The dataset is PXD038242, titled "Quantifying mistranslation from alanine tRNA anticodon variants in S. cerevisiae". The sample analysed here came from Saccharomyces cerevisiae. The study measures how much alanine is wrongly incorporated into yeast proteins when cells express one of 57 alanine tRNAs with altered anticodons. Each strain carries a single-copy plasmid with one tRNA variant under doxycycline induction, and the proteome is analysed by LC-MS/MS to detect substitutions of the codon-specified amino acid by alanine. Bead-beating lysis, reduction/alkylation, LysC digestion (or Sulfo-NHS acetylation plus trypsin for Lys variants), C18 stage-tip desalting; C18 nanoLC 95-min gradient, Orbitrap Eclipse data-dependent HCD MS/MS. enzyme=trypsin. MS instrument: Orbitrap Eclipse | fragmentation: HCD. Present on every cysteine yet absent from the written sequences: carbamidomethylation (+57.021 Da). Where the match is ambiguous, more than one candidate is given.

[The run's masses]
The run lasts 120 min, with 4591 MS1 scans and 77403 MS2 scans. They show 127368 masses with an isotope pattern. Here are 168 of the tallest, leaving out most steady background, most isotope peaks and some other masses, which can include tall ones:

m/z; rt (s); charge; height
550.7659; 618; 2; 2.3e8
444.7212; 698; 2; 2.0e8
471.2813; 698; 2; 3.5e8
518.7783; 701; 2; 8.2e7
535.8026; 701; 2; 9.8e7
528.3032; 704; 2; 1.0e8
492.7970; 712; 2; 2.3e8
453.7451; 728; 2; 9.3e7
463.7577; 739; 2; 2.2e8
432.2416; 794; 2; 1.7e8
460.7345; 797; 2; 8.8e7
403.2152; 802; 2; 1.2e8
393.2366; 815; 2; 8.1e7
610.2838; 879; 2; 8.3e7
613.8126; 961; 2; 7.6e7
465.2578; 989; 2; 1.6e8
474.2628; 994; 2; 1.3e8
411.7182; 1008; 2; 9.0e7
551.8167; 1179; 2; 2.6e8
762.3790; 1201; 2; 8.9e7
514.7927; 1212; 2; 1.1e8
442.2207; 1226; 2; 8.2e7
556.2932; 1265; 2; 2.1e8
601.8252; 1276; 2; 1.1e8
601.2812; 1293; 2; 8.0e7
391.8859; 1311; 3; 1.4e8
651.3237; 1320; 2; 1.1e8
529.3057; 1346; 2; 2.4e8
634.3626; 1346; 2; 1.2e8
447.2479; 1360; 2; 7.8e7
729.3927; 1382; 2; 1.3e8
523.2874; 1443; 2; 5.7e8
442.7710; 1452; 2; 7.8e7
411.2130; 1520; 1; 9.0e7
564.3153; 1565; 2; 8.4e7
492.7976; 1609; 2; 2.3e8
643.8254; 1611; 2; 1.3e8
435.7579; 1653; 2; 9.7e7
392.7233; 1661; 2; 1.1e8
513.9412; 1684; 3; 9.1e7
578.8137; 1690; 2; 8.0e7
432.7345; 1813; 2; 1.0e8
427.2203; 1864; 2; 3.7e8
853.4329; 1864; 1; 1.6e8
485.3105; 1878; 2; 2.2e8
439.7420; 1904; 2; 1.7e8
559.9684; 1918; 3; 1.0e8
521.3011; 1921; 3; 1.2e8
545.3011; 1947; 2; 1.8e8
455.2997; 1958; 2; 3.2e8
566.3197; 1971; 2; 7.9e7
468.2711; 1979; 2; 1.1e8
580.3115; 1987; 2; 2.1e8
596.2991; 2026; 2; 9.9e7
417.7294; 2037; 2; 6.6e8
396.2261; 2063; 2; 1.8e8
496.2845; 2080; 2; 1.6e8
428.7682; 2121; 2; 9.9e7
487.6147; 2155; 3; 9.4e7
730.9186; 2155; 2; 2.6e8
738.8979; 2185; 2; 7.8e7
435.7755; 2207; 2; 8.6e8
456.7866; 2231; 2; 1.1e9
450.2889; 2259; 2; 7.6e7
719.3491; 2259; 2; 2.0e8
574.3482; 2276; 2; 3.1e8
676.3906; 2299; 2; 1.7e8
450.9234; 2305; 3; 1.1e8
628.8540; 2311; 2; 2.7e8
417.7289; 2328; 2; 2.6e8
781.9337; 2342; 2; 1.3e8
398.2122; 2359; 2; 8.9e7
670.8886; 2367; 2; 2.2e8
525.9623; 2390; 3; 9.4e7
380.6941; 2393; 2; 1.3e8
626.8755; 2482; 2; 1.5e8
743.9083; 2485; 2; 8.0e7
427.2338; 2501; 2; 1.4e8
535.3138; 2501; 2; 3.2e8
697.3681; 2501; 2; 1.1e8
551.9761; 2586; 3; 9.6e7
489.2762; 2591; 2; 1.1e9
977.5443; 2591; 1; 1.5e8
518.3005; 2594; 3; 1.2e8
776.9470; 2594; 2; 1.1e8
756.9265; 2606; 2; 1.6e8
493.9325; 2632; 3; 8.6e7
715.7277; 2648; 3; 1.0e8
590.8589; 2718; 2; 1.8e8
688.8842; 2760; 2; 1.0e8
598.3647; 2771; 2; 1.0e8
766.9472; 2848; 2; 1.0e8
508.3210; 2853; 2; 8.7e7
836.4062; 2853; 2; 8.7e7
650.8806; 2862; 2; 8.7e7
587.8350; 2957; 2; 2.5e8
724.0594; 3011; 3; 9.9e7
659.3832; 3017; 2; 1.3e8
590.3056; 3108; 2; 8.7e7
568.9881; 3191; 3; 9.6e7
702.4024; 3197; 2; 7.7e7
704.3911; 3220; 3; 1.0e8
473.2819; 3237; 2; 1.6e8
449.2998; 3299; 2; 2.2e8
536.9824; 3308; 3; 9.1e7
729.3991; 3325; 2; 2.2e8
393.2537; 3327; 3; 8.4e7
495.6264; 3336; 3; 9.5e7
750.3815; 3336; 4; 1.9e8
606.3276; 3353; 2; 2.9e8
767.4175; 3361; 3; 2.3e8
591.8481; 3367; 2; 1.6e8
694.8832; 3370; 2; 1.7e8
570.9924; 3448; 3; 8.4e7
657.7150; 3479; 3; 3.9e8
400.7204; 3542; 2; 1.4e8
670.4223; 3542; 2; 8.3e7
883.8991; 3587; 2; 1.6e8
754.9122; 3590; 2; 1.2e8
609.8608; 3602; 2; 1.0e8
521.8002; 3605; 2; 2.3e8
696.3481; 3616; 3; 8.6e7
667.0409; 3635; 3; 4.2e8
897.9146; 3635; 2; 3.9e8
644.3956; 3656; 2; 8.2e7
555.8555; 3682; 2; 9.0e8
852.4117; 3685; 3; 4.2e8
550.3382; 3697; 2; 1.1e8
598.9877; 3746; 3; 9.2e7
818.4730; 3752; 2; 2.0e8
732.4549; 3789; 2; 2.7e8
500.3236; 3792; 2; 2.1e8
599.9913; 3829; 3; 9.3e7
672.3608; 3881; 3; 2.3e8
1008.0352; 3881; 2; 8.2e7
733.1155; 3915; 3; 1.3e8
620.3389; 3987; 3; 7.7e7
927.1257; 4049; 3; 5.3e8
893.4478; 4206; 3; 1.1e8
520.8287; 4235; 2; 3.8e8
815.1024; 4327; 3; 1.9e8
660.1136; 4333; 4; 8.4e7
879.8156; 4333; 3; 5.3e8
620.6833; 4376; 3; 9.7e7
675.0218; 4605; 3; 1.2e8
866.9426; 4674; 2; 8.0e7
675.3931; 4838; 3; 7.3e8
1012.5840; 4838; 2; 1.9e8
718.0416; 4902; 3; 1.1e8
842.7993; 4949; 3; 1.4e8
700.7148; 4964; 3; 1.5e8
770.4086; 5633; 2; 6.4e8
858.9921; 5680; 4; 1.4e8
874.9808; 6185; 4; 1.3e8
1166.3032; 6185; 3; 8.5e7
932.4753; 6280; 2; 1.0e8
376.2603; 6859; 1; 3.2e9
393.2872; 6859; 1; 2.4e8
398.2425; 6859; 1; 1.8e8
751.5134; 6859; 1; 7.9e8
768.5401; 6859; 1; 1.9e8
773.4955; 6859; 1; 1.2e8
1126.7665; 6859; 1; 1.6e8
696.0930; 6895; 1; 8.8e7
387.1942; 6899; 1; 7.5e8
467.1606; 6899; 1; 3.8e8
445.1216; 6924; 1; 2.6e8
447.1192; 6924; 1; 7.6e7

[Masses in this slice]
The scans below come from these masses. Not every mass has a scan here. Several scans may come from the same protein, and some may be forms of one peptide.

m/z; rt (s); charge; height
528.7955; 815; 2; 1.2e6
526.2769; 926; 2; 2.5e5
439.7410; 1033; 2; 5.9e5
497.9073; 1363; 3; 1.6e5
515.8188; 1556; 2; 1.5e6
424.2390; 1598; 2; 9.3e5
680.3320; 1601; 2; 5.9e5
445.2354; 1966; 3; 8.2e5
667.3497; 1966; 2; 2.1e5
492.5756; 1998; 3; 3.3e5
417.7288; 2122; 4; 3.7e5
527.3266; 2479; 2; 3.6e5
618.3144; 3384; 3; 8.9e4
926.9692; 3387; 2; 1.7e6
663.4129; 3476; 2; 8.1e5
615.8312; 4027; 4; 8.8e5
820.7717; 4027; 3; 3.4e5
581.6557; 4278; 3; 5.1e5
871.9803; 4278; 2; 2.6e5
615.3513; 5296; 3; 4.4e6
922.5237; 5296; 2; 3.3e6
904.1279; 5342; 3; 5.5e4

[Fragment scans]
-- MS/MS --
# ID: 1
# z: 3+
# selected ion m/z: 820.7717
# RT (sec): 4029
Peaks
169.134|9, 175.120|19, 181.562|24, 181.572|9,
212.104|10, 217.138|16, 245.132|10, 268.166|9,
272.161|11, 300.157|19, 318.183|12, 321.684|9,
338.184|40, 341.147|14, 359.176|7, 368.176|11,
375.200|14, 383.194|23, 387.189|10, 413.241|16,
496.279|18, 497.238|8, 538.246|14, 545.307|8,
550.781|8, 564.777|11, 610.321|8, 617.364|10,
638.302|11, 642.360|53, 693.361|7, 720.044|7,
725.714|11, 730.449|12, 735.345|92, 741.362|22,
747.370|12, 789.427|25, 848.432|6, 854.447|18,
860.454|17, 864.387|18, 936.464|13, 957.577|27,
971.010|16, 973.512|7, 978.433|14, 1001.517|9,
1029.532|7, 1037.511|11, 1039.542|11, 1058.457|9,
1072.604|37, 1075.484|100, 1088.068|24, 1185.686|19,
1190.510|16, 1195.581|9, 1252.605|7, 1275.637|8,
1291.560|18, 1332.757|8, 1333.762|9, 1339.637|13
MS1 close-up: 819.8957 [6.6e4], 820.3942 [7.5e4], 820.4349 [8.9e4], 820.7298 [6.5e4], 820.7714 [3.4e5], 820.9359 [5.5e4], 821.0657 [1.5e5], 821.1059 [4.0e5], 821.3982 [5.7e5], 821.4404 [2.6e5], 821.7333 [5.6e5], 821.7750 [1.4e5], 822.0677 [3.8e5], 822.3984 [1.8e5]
Possible identities:
- ATLPHGK[Acetyl]EDHFIDGK[Acetyl]ILELSR | moderate
From: Vacuolar calcium ion transporter (VCX1, Q99385), if the peptide is right
Identified fragments: {"1072.60": "y9", "957.58": "y8", "1088.07": "y18 2+", "1185.69": "y10", "175.12": "y1", "971.01": "y16 2+", "730.45": "y6", "564.78": "b10 2+", "1039.54": "y17 2+", "725.71": "y18 3+", "617.36": "y5", "268.17": "b3-H2O", "1333.76": "y11 M+1", "1332.76": "y11"}

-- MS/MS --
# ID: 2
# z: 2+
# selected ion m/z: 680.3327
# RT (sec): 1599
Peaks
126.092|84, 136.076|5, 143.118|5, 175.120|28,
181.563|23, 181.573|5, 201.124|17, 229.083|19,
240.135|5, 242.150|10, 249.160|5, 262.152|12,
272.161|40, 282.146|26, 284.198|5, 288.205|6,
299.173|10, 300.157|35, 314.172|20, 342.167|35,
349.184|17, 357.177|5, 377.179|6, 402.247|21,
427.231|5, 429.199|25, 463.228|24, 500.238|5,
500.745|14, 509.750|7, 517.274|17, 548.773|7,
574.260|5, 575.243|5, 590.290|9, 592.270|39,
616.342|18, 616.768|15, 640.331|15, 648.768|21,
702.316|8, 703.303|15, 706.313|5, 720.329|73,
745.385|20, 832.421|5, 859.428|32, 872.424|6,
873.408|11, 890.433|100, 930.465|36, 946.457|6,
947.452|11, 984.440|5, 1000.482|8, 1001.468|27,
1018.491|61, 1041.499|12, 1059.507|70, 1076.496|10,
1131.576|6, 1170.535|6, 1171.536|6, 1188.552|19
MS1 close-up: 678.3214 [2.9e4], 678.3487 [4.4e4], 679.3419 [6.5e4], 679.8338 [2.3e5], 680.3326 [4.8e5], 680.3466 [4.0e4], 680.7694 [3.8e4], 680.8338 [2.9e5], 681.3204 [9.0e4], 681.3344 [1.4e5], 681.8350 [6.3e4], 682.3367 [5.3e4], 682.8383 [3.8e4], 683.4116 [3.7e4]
Possible identities:
- [Acetyl]-ADLQK[Acetyl]QENSSR | very high
From: Nucleoporin NUP53 (NUP53, Q03790)
Identified fragments: {"890.43": "y7", "126.09": "imm K(ac)-NH3", "720.33": "y6", "1018.49": "y8", "592.27": "y5", "342.17": "b3", "175.12": "y1", "1001.47": "y8-NH3", "463.23": "y4", "314.17": "a3", "229.08": "b2", "349.18": "y3", "640.33": "b5", "703.30": "y6-NH3", "500.75": "y8-H2O 2+", "262.15": "y2", "873.41": "y7-NH3", "299.17": "int. QK[Acetyl]", "242.15": "int. LQ", "702.32": "y6-H2O", "1000.48": "y8-H2O", "509.75": "y8 2+", "1131.58": "y9", "872.42": "y7-H2O", "143.12": "imm K(ac)", "574.26": "y5-H2O", "575.24": "y5-NH3", "427.23": "int. QK[Acetyl]Q", "357.18": "int. DLQ"}

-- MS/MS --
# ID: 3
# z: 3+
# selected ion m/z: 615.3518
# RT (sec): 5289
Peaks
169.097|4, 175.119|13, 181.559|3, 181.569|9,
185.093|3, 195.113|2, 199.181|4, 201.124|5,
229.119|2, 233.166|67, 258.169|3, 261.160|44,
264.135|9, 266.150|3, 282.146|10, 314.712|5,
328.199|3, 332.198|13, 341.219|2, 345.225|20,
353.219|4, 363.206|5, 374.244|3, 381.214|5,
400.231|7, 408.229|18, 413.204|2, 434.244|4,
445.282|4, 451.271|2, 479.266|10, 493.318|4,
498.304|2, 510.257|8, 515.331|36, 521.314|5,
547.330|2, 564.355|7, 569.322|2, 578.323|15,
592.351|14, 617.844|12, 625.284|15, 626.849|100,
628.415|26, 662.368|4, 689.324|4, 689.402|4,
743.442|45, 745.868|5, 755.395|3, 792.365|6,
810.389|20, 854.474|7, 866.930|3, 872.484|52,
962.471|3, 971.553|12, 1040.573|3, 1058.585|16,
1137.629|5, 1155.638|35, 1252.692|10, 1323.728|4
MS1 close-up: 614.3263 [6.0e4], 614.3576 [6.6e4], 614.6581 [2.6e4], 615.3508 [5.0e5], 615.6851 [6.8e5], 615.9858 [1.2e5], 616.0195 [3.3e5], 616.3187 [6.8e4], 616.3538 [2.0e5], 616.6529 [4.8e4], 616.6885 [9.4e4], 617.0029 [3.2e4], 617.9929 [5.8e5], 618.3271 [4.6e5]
Possible identities:
- FLFIAPPSVEDLK[Acetyl]K[Acetyl]R | high
From: Guanylate kinase (GUK1, P15454)
Identified fragments: {"626.85": "y10 2+", "233.17": "a2", "872.48": "y6", "743.44": "y5", "261.16": "b2", "515.33": "y3", "1155.64": "y9", "628.42": "y4", "345.23": "y2", "408.23": "b3", "1058.59": "y8", "578.32": "y9 2+", "625.28": "int. PPSVED", "592.35": "b5", "332.20": "int. FIA", "175.12": "y1", "971.55": "y7", "617.84": "y10-H2O 2+", "282.15": "int. PPS", "1252.69": "y10", "264.14": "int. PPS-H2O", "510.26": "int. PPSVE", "564.36": "a5", "854.47": "y6-H2O", "201.12": "int. VE-CO", "381.21": "int. PPSV", "314.71": "y4 2+", "1137.63": "y9-H2O", "521.31": "b4", "662.37": "y11 2+", "445.28": "int. LFIA", "169.10": "int. AP", "689.40": "b6", "493.32": "a4", "1323.73": "y11", "328.20": "y2-NH3", "1040.57": "y8-H2O", "374.24": "int. LFI", "266.15": "int. APP", "258.17": "y3 2+", "185.09": "int. PS", "195.11": "int. PP", "413.20": "int. PSVE", "229.12": "int. VE", "341.22": "int. K[Acetyl]K[Acetyl]", "498.30": "y3-NH3", "569.32": "y9-H2O 2+"}

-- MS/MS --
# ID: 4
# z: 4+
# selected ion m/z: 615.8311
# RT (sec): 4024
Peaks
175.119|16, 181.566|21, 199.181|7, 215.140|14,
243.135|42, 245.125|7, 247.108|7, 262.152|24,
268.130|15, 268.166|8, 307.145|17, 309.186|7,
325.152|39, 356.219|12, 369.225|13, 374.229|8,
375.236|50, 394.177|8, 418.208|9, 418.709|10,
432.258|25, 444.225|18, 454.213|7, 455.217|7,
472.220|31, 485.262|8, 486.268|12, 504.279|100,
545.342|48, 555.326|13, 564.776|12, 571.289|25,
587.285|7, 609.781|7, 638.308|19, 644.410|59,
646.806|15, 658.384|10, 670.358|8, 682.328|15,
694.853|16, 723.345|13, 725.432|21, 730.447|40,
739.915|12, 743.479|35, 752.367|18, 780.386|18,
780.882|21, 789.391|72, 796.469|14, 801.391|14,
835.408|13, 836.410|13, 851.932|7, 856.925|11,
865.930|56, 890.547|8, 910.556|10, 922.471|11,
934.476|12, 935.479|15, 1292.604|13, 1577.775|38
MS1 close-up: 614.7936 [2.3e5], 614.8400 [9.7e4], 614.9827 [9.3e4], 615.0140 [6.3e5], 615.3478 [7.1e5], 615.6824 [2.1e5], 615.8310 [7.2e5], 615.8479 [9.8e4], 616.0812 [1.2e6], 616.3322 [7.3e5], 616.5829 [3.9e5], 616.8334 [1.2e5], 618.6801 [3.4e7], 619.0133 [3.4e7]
Possible identities:
- ATLPHGK[Acetyl]EDHFIDGK[Acetyl]ILELSR | moderate
From: Vacuolar calcium ion transporter (VCX1, Q99385), if the peptide is right
Identified fragments: {"504.28": "y4", "865.93": "b15 2+", "375.24": "y3", "730.45": "y6", "262.15": "y2", "780.88": "b14 2+", "638.31": "b11 2+", "752.37": "b13 2+", "175.12": "y1", "694.85": "b12 2+", "564.78": "b10 2+", "356.22": "int. ILE", "486.27": "y4-H2O", "922.47": "b16 2+", "856.93": "b15-H2O 2+", "268.17": "b3-H2O", "245.13": "y2-NH3", "309.19": "y5 2+"}

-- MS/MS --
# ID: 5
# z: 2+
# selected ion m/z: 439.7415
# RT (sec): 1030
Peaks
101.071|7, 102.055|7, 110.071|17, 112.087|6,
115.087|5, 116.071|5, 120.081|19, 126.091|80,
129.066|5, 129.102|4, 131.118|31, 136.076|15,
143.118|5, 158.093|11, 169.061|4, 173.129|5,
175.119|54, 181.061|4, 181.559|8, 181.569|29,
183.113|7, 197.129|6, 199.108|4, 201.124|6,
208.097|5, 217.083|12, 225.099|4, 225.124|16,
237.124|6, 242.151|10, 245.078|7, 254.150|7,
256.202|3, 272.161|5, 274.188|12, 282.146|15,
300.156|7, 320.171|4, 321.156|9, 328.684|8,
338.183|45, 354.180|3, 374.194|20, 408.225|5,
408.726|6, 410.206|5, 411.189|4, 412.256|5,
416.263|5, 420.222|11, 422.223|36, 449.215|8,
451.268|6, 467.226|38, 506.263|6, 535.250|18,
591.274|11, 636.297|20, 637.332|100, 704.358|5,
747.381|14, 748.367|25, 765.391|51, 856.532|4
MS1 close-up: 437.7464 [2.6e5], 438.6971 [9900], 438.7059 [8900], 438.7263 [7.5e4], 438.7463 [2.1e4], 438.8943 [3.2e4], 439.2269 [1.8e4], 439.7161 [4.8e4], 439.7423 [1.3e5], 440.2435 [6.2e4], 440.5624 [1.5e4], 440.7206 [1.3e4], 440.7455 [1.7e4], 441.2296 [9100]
Possible identities:
- IQDALYR | high
From: Protein transport protein TIP20 (TIP20, P33891)
Identified fragments: {"637.33": "y5", "175.12": "y1", "765.39": "y6", "338.18": "y2", "748.37": "y6-NH3", "374.19": "y6-H2O 2+", "225.12": "b2-NH3", "136.08": "imm Y", "747.38": "y6-H2O", "158.09": "y1-NH3", "242.15": "b2", "321.16": "y2-NH3", "101.07": "imm Q", "300.16": "int. DAL", "112.09": "imm R-NH3", "451.27": "y3", "410.21": "b4-H2O", "704.36": "b6", "320.17": "y2-H2O", "411.19": "b4-NH3"}

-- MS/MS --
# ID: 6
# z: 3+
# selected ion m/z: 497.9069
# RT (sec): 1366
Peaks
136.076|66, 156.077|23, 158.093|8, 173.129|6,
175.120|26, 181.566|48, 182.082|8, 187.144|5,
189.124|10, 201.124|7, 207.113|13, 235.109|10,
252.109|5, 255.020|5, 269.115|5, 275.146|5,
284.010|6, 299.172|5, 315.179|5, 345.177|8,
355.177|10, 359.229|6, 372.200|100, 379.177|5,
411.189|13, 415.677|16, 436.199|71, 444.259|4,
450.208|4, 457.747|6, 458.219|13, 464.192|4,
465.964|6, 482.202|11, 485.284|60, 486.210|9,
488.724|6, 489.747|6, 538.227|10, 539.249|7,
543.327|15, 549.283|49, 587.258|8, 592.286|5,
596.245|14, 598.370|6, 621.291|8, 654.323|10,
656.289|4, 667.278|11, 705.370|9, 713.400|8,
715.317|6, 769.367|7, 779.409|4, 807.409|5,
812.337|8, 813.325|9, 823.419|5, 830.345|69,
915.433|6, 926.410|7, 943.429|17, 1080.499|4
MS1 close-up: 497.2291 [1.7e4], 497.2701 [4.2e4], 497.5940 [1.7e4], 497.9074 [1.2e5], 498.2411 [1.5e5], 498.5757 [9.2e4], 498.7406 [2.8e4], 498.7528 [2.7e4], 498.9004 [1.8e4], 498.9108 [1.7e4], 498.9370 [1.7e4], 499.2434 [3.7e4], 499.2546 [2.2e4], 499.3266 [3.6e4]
Possible identities:
- YANHTQDIIGGM[Oxidation]R | very high
From: DNA-directed RNA polymerase III subunit RPC2 (RET1, P22276)
Identified fragments: {"372.20": "y4-CH4SO", "436.20": "y4", "830.35": "b7", "136.08": "imm Y", "485.28": "y5-CH4SO", "549.28": "y5", "175.12": "y1", "943.43": "b8", "415.68": "b7 2+", "458.22": "a4", "207.11": "a2", "482.20": "int. HTQD", "235.11": "b2", "486.21": "b4", "813.33": "b7-NH3", "812.34": "b7-H2O", "587.26": "b5", "158.09": "y1-NH3", "713.40": "y7-CH4SO", "926.41": "b8-NH3", "598.37": "y6-CH4SO", "915.43": "a8", "715.32": "b6", "379.18": "y3", "315.18": "y3-CH4SO", "252.11": "int. NH", "275.15": "y5 2+"}

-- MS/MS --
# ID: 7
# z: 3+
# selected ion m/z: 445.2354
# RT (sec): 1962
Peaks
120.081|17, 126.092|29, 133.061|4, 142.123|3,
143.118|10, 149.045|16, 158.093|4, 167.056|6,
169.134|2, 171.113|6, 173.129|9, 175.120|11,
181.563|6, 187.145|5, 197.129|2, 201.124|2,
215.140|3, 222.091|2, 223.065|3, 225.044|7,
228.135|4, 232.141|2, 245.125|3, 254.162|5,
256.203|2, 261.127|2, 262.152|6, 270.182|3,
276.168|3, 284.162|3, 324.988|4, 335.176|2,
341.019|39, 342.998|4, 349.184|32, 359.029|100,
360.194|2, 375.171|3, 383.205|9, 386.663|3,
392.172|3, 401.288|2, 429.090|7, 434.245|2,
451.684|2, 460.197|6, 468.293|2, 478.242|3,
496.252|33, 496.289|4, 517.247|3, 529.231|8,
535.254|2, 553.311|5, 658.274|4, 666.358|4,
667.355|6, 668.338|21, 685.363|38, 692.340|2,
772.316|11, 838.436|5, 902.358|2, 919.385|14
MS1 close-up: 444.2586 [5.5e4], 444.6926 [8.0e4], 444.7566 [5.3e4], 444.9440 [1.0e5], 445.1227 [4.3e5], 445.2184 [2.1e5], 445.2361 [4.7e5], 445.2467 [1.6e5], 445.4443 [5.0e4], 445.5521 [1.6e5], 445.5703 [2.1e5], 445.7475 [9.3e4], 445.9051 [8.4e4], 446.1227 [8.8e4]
Possible identities:
- RPELGDK[Acetyl]FSSR | very high
From: DNA-directed RNA polymerase III subunit RPC2 (RET1, P22276)
Identified fragments: {"496.25": "y4", "349.18": "y3", "126.09": "imm K(ac)-NH3", "668.34": "b6", "120.08": "imm F", "175.12": "y1", "143.12": "imm K(ac)", "383.21": "b3", "262.15": "y2", "838.44": "b7", "254.16": "b2", "553.31": "b5", "496.29": "b4", "158.09": "y1-NH3", "666.36": "y5", "478.24": "y4-H2O", "245.13": "y2-NH3", "468.29": "a4"}
Further peaks fit a co-eluting peptide: ITSIFNEHCGR, 3+, precursor 445.22. Ions: b2 215.14, y2 232.14, y3 392.17, y4 529.23, y5 658.27, y6 772.32, y7 919.39

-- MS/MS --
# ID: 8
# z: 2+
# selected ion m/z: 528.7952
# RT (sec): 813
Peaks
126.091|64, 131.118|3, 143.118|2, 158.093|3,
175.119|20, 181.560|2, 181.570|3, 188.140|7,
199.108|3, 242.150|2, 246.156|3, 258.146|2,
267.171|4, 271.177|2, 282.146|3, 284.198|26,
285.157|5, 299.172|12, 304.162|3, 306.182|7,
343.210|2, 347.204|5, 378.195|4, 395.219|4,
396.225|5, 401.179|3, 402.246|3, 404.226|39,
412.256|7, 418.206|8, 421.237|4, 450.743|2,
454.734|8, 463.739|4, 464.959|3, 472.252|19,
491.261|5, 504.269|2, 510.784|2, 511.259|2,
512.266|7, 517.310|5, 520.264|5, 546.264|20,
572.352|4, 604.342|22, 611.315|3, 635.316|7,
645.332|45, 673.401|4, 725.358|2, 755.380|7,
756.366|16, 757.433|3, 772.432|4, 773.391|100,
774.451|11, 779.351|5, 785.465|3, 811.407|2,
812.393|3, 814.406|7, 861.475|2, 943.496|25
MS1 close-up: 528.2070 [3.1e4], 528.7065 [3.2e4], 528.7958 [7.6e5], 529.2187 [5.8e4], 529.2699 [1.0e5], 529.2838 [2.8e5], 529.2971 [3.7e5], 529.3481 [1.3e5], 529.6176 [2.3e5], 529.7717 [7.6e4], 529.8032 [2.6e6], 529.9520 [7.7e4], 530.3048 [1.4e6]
Possible identities:
- IK[Acetyl]QVQNER | very high
From: Protein transport protein TIP20 (TIP20, P33891)
Identified fragments: {"773.39": "y6", "126.09": "imm K(ac)-NH3", "645.33": "y5", "284.20": "b2", "943.50": "y7", "175.12": "y1", "546.26": "y4", "472.25": "y7 2+", "756.37": "y6-NH3", "299.17": "int. K[Acetyl]Q", "418.21": "y3", "412.26": "b3", "755.38": "y6-H2O", "267.17": "b2-NH3", "378.20": "y6-H2O 2+", "463.74": "y7-NH3 2+", "304.16": "y2", "401.18": "y3-NH3", "158.09": "y1-NH3", "271.18": "int. K[Acetyl]Q-CO", "143.12": "imm K(ac)"}

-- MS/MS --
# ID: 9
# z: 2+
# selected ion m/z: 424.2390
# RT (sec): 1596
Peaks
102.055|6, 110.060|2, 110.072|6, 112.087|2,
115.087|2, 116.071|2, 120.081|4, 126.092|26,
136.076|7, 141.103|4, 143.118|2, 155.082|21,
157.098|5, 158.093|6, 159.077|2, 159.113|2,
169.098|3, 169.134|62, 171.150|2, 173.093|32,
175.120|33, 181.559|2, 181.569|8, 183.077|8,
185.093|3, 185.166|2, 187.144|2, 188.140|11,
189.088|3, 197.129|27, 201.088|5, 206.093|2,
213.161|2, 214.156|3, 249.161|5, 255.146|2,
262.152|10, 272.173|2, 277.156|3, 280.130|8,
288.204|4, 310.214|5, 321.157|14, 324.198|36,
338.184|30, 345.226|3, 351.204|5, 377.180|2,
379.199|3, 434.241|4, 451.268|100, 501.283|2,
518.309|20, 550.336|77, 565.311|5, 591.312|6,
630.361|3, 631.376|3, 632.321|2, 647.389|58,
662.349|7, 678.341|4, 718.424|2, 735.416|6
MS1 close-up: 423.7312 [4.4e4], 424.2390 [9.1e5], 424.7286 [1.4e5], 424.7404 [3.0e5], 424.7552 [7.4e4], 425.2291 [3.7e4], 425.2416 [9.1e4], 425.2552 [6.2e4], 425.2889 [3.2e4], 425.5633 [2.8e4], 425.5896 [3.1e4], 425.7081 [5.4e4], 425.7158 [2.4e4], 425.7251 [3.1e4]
Possible identities:
- EAPVIYR | very high
From: DNA-directed RNA polymerase III subunit RPC2 (RET1, P22276)
Identified fragments: {"451.27": "y3", "550.34": "y4", "169.13": "int. PV-CO", "647.39": "y5", "324.20": "y5 2+", "175.12": "y1", "173.09": "a2", "338.18": "y2", "197.13": "int. PV", "321.16": "y2-NH3", "280.13": "b3-H2O", "183.08": "b2-H2O", "136.08": "imm Y", "158.09": "y1-NH3", "102.06": "a1", "310.21": "int. PVI", "201.09": "b2", "351.20": "y6-NH3 2+", "249.16": "int. IY-CO", "141.10": "int. AP-CO", "434.24": "y3-NH3", "277.16": "int. IY", "630.36": "y5-NH3", "169.10": "int. AP", "379.20": "b4-H2O", "185.17": "int. VI-CO", "718.42": "y6", "112.09": "imm R-NH3", "213.16": "int. VI"}

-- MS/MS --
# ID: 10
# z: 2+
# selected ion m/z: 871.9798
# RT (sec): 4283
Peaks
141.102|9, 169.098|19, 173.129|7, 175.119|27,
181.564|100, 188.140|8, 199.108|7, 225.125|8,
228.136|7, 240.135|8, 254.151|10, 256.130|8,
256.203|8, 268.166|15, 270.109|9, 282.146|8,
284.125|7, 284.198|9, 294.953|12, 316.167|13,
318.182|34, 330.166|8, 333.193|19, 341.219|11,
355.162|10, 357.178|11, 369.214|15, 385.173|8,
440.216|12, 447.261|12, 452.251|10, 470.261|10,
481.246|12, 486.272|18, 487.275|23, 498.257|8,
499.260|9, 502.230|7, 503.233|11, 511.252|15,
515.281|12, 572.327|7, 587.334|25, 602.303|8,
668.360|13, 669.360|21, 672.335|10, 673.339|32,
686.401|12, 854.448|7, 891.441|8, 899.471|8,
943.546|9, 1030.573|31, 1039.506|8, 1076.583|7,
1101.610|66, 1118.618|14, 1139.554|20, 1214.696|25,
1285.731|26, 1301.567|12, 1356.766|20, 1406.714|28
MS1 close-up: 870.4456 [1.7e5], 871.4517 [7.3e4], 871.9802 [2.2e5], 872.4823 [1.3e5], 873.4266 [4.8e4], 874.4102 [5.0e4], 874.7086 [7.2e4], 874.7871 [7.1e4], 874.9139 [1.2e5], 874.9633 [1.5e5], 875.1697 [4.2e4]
Possible identities:
- EGTVAAIASSK[Acetyl]VPAIMR | very high
From: Guanine nucleotide-exchange factor SEC12 (SEC12, P11655)
Identified fragments: {"1101.61": "y10", "1030.57": "y9", "175.12": "y1", "1285.73": "y12", "1214.70": "y11", "587.33": "y5", "1356.77": "y13", "511.25": "b6-H2O", "268.17": "int. VPA", "316.17": "int. AIM", "440.22": "b5-H2O", "686.40": "y6", "943.55": "y8", "270.11": "b3-H2O"}

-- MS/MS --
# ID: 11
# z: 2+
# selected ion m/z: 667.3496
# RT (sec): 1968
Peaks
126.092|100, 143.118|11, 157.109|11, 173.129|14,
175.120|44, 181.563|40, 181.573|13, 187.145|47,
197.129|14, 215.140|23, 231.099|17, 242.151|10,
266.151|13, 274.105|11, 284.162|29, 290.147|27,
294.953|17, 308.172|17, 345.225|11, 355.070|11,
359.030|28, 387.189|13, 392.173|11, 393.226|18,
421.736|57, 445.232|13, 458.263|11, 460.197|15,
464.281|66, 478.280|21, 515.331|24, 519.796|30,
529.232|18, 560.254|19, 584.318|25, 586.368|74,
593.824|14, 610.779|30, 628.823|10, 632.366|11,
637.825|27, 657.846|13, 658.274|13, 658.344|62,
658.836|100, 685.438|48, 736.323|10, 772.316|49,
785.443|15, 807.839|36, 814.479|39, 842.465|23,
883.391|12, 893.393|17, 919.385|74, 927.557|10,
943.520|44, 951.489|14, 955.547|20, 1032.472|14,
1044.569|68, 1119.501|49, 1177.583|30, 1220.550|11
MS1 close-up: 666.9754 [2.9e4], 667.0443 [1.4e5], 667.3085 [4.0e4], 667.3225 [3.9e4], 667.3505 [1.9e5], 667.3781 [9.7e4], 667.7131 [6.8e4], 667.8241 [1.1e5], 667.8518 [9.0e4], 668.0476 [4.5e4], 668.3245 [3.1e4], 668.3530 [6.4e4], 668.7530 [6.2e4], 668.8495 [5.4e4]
Possible identities:
- RPELGDK[Acetyl]FSSR | high
From: DNA-directed RNA polymerase III subunit RPC2 (RET1, P22276)
Identified fragments: {"126.09": "imm K(ac)-NH3", "658.84": "precursor-NH3 2+", "658.34": "precursor-H2O 2+", "175.12": "y1", "1177.58": "y10", "478.28": "b4-H2O", "951.49": "y8", "143.12": "imm K(ac)", "157.11": "y1-H2O"}

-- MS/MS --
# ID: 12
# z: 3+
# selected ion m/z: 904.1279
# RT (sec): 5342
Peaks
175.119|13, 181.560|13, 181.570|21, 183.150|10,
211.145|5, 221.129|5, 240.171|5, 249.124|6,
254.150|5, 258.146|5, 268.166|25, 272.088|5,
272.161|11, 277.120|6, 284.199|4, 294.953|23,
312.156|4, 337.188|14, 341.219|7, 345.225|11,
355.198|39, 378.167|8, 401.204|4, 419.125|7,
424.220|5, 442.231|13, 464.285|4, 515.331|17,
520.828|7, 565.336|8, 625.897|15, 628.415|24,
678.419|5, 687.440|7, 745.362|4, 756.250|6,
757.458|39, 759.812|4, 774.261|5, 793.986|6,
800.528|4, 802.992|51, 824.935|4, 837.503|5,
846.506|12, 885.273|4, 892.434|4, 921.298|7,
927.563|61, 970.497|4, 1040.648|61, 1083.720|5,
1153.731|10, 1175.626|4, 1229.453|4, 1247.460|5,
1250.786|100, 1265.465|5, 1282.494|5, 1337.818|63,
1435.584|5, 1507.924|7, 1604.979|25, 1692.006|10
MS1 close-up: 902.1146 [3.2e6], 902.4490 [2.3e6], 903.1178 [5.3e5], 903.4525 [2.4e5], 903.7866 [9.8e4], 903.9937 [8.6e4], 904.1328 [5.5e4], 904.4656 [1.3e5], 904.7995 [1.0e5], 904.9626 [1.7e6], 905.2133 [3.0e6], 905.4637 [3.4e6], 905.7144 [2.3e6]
Possible identities:
- TK[Acetyl]EQELYQTMAK[Acetyl]LQHVNFVYR | low
From: Protein transport protein TIP20 (TIP20, P33891), if the peptide is right
Identified fragments: {"175.12": "y1", "272.16": "b2", "254.15": "b2-H2O", "1175.63": "y9", "401.20": "b3", "824.94": "y13 2+", "970.50": "y15 2+"}

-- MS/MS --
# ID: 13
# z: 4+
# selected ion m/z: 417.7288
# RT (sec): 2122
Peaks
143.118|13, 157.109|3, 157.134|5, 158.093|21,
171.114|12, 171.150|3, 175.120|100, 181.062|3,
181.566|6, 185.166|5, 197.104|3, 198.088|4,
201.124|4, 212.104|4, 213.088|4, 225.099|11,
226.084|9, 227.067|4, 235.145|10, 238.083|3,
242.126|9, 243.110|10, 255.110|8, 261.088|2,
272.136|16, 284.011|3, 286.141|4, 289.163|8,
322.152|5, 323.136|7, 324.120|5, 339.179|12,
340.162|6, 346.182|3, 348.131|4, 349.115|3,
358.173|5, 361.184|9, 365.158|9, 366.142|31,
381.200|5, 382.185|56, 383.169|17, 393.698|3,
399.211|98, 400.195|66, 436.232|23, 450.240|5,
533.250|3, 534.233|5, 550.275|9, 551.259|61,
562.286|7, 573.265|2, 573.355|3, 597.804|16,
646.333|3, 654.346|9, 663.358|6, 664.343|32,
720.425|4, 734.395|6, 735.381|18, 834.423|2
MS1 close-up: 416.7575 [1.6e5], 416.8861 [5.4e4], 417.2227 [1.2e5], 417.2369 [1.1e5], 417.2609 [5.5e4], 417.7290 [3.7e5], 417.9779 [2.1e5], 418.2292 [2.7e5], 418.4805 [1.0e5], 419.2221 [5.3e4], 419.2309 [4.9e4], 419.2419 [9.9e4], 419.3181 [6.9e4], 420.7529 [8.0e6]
Possible identities: no peptide assigned

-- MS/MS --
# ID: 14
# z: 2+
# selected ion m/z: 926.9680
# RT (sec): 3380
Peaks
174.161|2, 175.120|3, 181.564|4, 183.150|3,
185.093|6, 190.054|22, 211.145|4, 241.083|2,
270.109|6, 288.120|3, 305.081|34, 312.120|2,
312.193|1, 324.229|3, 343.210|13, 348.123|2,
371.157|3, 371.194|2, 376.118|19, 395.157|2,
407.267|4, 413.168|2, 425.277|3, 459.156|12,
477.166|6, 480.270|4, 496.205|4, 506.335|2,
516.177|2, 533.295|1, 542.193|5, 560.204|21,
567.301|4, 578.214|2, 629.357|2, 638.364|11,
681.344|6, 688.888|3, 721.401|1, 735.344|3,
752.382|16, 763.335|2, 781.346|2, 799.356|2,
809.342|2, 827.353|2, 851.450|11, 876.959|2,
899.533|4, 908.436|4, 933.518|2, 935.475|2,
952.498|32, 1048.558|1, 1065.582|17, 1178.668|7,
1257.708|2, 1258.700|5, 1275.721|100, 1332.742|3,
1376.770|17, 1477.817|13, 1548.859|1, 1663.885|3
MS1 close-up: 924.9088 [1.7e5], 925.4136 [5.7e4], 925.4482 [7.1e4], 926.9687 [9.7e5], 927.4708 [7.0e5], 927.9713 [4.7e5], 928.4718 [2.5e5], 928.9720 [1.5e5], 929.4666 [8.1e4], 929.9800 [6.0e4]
Possible identities:
- [Acetyl]-M[Oxidation]DATTPLLTVANSHPAR | very high
From: Vacuolar calcium ion transporter (VCX1, Q99385)
Identified fragments: {"1275.72": "y12", "305.08": "b2", "952.50": "y9", "190.05": "b1", "560.20": "b5-H2O", "376.12": "b3", "1065.58": "y10", "1376.77": "y13", "752.38": "y7", "343.21": "y3", "1477.82": "y14", "459.16": "b4-H2O", "638.36": "y12 2+", "851.45": "y8", "1178.67": "y11", "477.17": "b4", "270.11": "int. DAT-H2O", "681.34": "y6", "1258.70": "y12-NH3", "211.15": "int. PL", "480.27": "y4", "567.30": "y5", "288.12": "int. DAT", "175.12": "y1", "183.15": "int. PL-CO", "425.28": "int. TPLL", "1663.89": "y16", "324.23": "int. PLL", "688.89": "y13 2+", "312.12": "b3-CH4SO", "413.17": "b4-CH4SO", "1257.71": "y12-H2O", "578.21": "b5", "935.48": "y9-NH3", "241.08": "b2-CH4SO", "371.19": "int. ATTP", "629.36": "y12-H2O 2+", "348.12": "a3", "533.30": "y10 2+", "1548.86": "y15", "312.19": "int. TPL", "1048.56": "y10-NH3"}

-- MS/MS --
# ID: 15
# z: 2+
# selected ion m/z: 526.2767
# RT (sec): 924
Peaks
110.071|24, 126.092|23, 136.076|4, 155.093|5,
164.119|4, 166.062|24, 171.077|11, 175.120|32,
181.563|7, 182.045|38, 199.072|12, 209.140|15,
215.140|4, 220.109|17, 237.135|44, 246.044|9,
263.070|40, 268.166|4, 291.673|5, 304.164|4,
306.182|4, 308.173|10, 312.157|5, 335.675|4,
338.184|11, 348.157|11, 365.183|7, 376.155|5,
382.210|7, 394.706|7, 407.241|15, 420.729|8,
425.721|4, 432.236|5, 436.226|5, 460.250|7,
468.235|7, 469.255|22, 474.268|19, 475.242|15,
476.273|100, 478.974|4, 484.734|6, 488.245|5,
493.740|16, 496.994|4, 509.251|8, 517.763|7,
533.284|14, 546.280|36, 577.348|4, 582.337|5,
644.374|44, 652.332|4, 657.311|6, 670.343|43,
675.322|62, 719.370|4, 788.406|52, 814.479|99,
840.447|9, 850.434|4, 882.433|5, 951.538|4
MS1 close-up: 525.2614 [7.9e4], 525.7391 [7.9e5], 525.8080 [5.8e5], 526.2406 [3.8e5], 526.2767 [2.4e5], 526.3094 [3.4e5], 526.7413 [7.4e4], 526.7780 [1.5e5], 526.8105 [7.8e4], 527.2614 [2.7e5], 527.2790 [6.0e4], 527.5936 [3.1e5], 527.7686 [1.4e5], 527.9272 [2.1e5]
Possible identities:
- NPK[Acetyl]HTAWR | very high
From: Vacuolar calcium ion transporter (VCX1, Q99385)
Identified fragments: {"670.34": "y5", "175.12": "y1", "110.07": "imm H", "126.09": "imm K(ac)-NH3", "469.26": "y7 2+", "533.28": "y4", "840.45": "y6", "420.73": "y6 2+", "460.25": "y7-H2O 2+", "517.76": "precursor-NH3 2+", "365.18": "b3-NH3", "382.21": "b3", "432.24": "y3", "335.68": "y5 2+", "652.33": "y5-H2O"}
Further peaks fit a co-eluting peptide: DM[Oxidation]IEAHYR, 2+, precursor 525.74. Ions: b2 263.07, y2 338.18, b3 376.16, y3 475.24, y4 546.28, y5 675.32, y6 788.41

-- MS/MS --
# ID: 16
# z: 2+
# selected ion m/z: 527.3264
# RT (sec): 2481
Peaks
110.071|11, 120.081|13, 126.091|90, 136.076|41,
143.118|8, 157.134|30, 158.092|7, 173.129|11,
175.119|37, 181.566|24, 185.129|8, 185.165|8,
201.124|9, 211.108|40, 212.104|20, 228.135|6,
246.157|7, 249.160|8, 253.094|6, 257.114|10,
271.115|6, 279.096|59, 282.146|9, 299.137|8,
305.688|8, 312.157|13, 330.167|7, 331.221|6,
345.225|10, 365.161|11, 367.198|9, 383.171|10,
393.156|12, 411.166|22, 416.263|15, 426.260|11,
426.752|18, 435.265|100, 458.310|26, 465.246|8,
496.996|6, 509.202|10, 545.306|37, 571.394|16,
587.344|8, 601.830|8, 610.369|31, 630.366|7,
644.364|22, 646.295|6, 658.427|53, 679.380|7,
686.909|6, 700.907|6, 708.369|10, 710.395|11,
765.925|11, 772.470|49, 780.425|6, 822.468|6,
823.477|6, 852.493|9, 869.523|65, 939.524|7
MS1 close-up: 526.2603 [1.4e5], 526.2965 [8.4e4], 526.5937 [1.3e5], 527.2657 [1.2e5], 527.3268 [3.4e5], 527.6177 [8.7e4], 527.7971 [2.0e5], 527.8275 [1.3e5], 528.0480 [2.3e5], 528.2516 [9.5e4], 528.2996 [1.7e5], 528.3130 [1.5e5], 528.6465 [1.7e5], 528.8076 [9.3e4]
Possible identities:
- AIPNSIIK[Acetyl]R | very high
From: Nucleoporin NUP53 (NUP53, Q03790)
Identified fragments: {"435.27": "y7 2+", "126.09": "imm K(ac)-NH3", "869.52": "y7", "658.43": "y5", "772.47": "y6", "175.12": "y1", "157.13": "a2", "458.31": "y3", "426.75": "y7-NH3 2+", "571.39": "y4", "426.26": "y7-H2O 2+", "345.23": "y2", "852.49": "y7-NH3", "143.12": "imm K(ac)", "465.25": "b5-H2O", "299.14": "int. PNS", "185.13": "b2", "158.09": "y1-NH3"}

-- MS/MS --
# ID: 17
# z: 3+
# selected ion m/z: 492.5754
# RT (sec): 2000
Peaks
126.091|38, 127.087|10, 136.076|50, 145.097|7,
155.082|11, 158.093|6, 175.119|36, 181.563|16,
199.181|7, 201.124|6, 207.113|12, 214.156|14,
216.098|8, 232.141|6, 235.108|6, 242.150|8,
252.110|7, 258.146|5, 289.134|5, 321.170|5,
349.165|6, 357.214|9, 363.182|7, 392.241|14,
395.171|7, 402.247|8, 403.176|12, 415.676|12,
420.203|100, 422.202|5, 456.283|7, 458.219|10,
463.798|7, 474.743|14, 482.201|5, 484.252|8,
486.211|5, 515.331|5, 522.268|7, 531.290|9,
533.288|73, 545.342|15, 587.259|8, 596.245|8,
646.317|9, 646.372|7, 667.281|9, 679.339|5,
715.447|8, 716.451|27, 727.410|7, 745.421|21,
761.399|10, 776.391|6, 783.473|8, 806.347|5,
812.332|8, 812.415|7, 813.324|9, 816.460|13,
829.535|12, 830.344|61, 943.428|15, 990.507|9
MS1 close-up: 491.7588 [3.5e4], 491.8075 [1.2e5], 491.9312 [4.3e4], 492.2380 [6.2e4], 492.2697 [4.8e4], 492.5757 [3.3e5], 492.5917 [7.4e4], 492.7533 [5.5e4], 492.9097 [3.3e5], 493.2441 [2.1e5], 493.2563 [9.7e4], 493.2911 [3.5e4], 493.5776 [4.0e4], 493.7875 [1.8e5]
Compared with scan 6, this peptide measures about 15.99 Da lighter. Shared peaks include that scan's b2, b4, b5, b7, b7 2+, b8 and y1. Moved by the same mass: that scan's y3 to 363.18, y4 to 420.20, y5 to 533.29.
Possible identities:
- YANHTQDIIGGMR | very high
From: DNA-directed RNA polymerase III subunit RPC2 (RET1, P22276)
Identified fragments: {"420.20": "y4", "533.29": "y5", "830.34": "b7", "136.08": "imm Y", "175.12": "y1", "943.43": "b8", "207.11": "a2", "403.18": "y4-NH3", "415.68": "b7 2+", "458.22": "a4", "761.40": "y7", "990.51": "y9", "813.32": "b7-NH3", "812.33": "b7-H2O", "587.26": "b5", "363.18": "y3", "646.37": "y6", "252.11": "int. NH", "158.09": "y1-NH3", "235.11": "b2", "289.13": "y2-NH3", "482.20": "int. HTQD", "486.21": "b4"}

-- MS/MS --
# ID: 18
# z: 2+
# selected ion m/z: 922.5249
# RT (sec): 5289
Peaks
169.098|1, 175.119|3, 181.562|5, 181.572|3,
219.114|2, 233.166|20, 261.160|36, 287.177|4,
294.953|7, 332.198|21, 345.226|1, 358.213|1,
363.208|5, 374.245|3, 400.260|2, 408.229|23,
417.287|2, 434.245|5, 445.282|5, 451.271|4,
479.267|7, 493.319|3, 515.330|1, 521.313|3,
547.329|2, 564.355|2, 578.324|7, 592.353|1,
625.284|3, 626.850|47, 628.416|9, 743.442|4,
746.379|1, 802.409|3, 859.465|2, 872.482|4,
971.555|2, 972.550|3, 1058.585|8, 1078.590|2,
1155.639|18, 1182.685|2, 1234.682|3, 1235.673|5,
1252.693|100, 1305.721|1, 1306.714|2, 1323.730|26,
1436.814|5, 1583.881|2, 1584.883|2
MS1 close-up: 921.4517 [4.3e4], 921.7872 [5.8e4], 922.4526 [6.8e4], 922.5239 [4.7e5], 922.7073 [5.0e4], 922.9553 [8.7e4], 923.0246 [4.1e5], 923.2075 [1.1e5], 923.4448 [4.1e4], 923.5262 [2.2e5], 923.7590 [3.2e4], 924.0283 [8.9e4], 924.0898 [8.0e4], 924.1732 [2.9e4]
Same neutral mass as scan 3, at another charge and at about the same time. Recurring here: that scan's y6, y7, y8, y9, y9 2+, y10, y10 2+ and y11.
Possible identities:
- FLFIAPPSVEDLK[Acetyl]K[Acetyl]R | high
From: Guanylate kinase (GUK1, P15454)
Identified fragments: {"1252.69": "y10", "626.85": "y10 2+", "261.16": "b2", "1323.73": "y11", "408.23": "b3", "332.20": "int. FIA", "233.17": "a2", "1155.64": "y9", "628.42": "y4", "1058.59": "y8", "578.32": "y9 2+", "1436.81": "y12", "1235.67": "y10-NH3", "445.28": "int. LFIA", "872.48": "y6", "743.44": "y5", "972.55": "b9", "175.12": "y1", "521.31": "b4", "374.25": "int. LFI", "493.32": "a4", "1234.68": "y10-H2O", "625.28": "int. PPSVED", "1584.88": "y13 M+1", "564.36": "a5", "971.56": "y7", "1306.71": "y11-NH3", "1583.88": "y13", "592.35": "b5", "345.23": "y2", "515.33": "y3", "1305.72": "y11-H2O", "169.10": "int. AP"}

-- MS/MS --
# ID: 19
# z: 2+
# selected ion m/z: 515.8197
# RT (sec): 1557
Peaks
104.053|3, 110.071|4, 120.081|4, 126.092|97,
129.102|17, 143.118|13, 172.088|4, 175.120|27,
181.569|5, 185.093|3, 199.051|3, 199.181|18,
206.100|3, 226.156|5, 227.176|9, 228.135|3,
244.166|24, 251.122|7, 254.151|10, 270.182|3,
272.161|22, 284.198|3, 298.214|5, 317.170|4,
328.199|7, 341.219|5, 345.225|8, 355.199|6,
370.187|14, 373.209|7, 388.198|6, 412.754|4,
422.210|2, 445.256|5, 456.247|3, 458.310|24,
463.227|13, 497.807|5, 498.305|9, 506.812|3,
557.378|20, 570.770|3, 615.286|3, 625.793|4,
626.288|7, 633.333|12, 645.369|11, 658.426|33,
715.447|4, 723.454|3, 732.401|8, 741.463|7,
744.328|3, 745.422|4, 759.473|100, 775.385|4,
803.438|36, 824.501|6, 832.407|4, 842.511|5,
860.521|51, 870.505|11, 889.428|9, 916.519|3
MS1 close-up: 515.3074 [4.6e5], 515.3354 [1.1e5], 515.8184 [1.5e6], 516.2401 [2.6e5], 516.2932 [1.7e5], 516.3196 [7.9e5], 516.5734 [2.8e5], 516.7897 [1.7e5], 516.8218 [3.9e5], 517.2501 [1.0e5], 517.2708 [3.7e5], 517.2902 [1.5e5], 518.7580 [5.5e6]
Possible identities:
- K[Acetyl]TTTVLK[Acetyl]R | high
From: DNA-directed RNA polymerase III subunit RPC2 (RET1, P22276)
Identified fragments: {"759.47": "y6", "126.09": "imm K(ac)-NH3", "860.52": "y7", "658.43": "y5", "175.12": "y1", "244.17": "a2", "458.31": "y3", "272.16": "b2", "557.38": "y4", "143.12": "a1", "254.15": "b2-H2O", "345.23": "y2", "741.46": "y6-H2O", "328.20": "y2-NH3", "373.21": "b3", "355.20": "b3-H2O", "842.51": "y7-H2O", "456.25": "b4-H2O", "506.81": "precursor-H2O 2+", "284.20": "int. LK[Acetyl]"}

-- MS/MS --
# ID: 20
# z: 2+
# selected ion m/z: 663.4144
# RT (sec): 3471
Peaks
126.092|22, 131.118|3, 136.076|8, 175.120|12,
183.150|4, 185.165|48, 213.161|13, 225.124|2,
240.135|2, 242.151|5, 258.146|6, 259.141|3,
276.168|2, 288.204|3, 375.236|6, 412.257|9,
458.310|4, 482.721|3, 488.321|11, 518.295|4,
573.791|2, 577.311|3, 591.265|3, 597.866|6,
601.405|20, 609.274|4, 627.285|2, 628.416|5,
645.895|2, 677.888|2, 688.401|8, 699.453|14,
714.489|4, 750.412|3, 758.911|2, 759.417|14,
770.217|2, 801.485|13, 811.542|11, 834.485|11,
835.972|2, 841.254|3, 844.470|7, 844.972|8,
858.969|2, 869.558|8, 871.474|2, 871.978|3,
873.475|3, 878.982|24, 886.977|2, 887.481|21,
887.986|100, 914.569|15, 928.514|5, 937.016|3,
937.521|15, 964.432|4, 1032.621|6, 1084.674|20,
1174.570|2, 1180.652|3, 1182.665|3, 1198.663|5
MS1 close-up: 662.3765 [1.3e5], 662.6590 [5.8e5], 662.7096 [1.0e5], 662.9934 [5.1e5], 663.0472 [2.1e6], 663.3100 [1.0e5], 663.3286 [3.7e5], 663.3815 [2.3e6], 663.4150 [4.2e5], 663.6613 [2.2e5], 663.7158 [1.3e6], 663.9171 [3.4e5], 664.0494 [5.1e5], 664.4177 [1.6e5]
Possible identities:
- IQK[Acetyl]LLK[Acetyl]ETLR | high
From: Protein transport protein TIP20 (TIP20, P33891)
Identified fragments: {"126.09": "imm K(ac)-NH3", "1084.67": "y8", "914.57": "y7", "801.49": "y6", "175.12": "y1", "412.26": "b3", "688.40": "y5", "597.87": "y9-H2O 2+", "242.15": "b2", "518.30": "y4", "288.20": "y2", "225.12": "b2-NH3"}

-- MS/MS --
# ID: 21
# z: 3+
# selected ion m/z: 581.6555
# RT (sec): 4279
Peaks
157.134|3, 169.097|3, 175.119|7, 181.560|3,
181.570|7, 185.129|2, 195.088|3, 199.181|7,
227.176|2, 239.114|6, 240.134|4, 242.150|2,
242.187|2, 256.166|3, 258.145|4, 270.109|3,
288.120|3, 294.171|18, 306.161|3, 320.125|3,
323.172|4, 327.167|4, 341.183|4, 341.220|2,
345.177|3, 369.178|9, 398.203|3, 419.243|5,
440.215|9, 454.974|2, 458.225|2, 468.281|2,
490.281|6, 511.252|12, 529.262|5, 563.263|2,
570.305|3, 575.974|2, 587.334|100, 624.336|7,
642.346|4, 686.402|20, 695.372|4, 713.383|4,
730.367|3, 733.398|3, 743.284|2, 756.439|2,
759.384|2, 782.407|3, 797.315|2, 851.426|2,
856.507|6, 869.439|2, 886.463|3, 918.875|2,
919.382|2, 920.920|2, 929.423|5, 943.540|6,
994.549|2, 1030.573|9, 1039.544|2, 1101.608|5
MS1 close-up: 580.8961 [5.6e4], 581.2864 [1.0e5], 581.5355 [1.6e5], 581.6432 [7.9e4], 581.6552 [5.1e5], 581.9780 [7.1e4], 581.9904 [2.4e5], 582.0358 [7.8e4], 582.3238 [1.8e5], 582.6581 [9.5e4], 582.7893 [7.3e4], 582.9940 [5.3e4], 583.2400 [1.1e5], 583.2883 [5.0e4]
The same neutral mass as scan 10, at another charge and at about the same time. Shared peaks include that scan's y1, y5, y6, y8, y9 and y10.
Possible identities:
- EGTVAAIASSK[Acetyl]VPAIMR | very high
From: Guanine nucleotide-exchange factor SEC12 (SEC12, P11655)
Identified fragments: {"587.33": "y5", "686.40": "y6", "294.17": "y5 2+", "511.25": "b6-H2O", "1030.57": "y9", "369.18": "b4-H2O", "440.22": "b5-H2O", "624.34": "b7-H2O", "175.12": "y1", "490.28": "y4", "856.51": "y7", "943.54": "y8", "1101.61": "y10", "529.26": "b6", "419.24": "y3", "695.37": "b8-H2O", "642.35": "b7", "240.13": "int. SK[Acetyl]-H2O", "713.38": "b8", "258.15": "int. SK[Acetyl]", "327.17": "int. SSK[Acetyl]-H2O", "270.11": "b3-H2O", "570.31": "y5-NH3", "306.16": "y2", "345.18": "int. SSK[Acetyl]", "169.10": "int. PA", "782.41": "b9-H2O", "288.12": "b3", "157.13": "int. AI-CO", "256.17": "int. AAI", "869.44": "b10-H2O", "575.97": "precursor-NH3 3+", "185.13": "int. AI", "1039.54": "b11-H2O", "242.15": "int. VAA", "458.23": "b5"}

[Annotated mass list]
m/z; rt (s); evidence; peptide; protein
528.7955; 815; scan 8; IK[Acetyl]QVQNER; TIP20
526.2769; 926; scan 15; NPK[Acetyl]HTAWR; VCX1
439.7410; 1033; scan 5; IQDALYR; TIP20
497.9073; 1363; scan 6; YANHTQDIIGGM[Oxidation]R; RET1
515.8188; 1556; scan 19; K[Acetyl]TTTVLK[Acetyl]R; RET1
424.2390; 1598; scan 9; EAPVIYR; RET1
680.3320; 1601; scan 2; [Acetyl]-ADLQK[Acetyl]QENSSR; NUP53
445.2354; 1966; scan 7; RPELGDK[Acetyl]FSSR; RET1
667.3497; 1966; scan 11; RPELGDK[Acetyl]FSSR; RET1
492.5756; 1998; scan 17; YANHTQDIIGGMR; RET1
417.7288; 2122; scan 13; not assigned; -
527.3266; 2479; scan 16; AIPNSIIK[Acetyl]R; NUP53
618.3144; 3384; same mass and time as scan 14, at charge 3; [Acetyl]-M[Oxidation]DATTPLLTVANSHPAR; VCX1
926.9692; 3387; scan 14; [Acetyl]-M[Oxidation]DATTPLLTVANSHPAR; VCX1
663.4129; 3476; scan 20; IQK[Acetyl]LLK[Acetyl]ETLR; TIP20
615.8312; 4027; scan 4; ATLPHGK[Acetyl]EDHFIDGK[Acetyl]ILELSR (uncertain); VCX1, if the peptide is right
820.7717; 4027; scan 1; ATLPHGK[Acetyl]EDHFIDGK[Acetyl]ILELSR (uncertain); VCX1, if the peptide is right
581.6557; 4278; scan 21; EGTVAAIASSK[Acetyl]VPAIMR; SEC12
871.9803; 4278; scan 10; EGTVAAIASSK[Acetyl]VPAIMR; SEC12
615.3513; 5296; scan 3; FLFIAPPSVEDLK[Acetyl]K[Acetyl]R; GUK1
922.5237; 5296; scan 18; FLFIAPPSVEDLK[Acetyl]K[Acetyl]R; GUK1
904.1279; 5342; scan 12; TK[Acetyl]EQELYQTMAK[Acetyl]LQHVNFVYR (only a guess); TIP20, if the peptide is right

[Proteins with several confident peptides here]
- Scans 2 and 16: 2 peptides of Nucleoporin NUP53 (NUP53, Q03790). These scans cover residues 2-12 and 86-94 of its 475 residues.
- Scans 5, 8 and 20: 3 peptides of Protein transport protein TIP20 (TIP20, P33891). These scans cover residues 14-21, 522-531 and 688-694 of its 701 residues. Scan 12 may belong here too.
- Scans 6, 7, 9, 11, 17 and 19: 4 peptides of DNA-directed RNA polymerase III subunit RPC2 (RET1, P22276). These scans cover residues 790-810, 868-874 and 905-915 of its 1149 residues.
- Scans 14 and 15: 2 peptides of Vacuolar calcium ion transporter (VCX1, Q99385). These scans cover residues 1-25 of its 411 residues. Scans 1 and 4 may belong here too.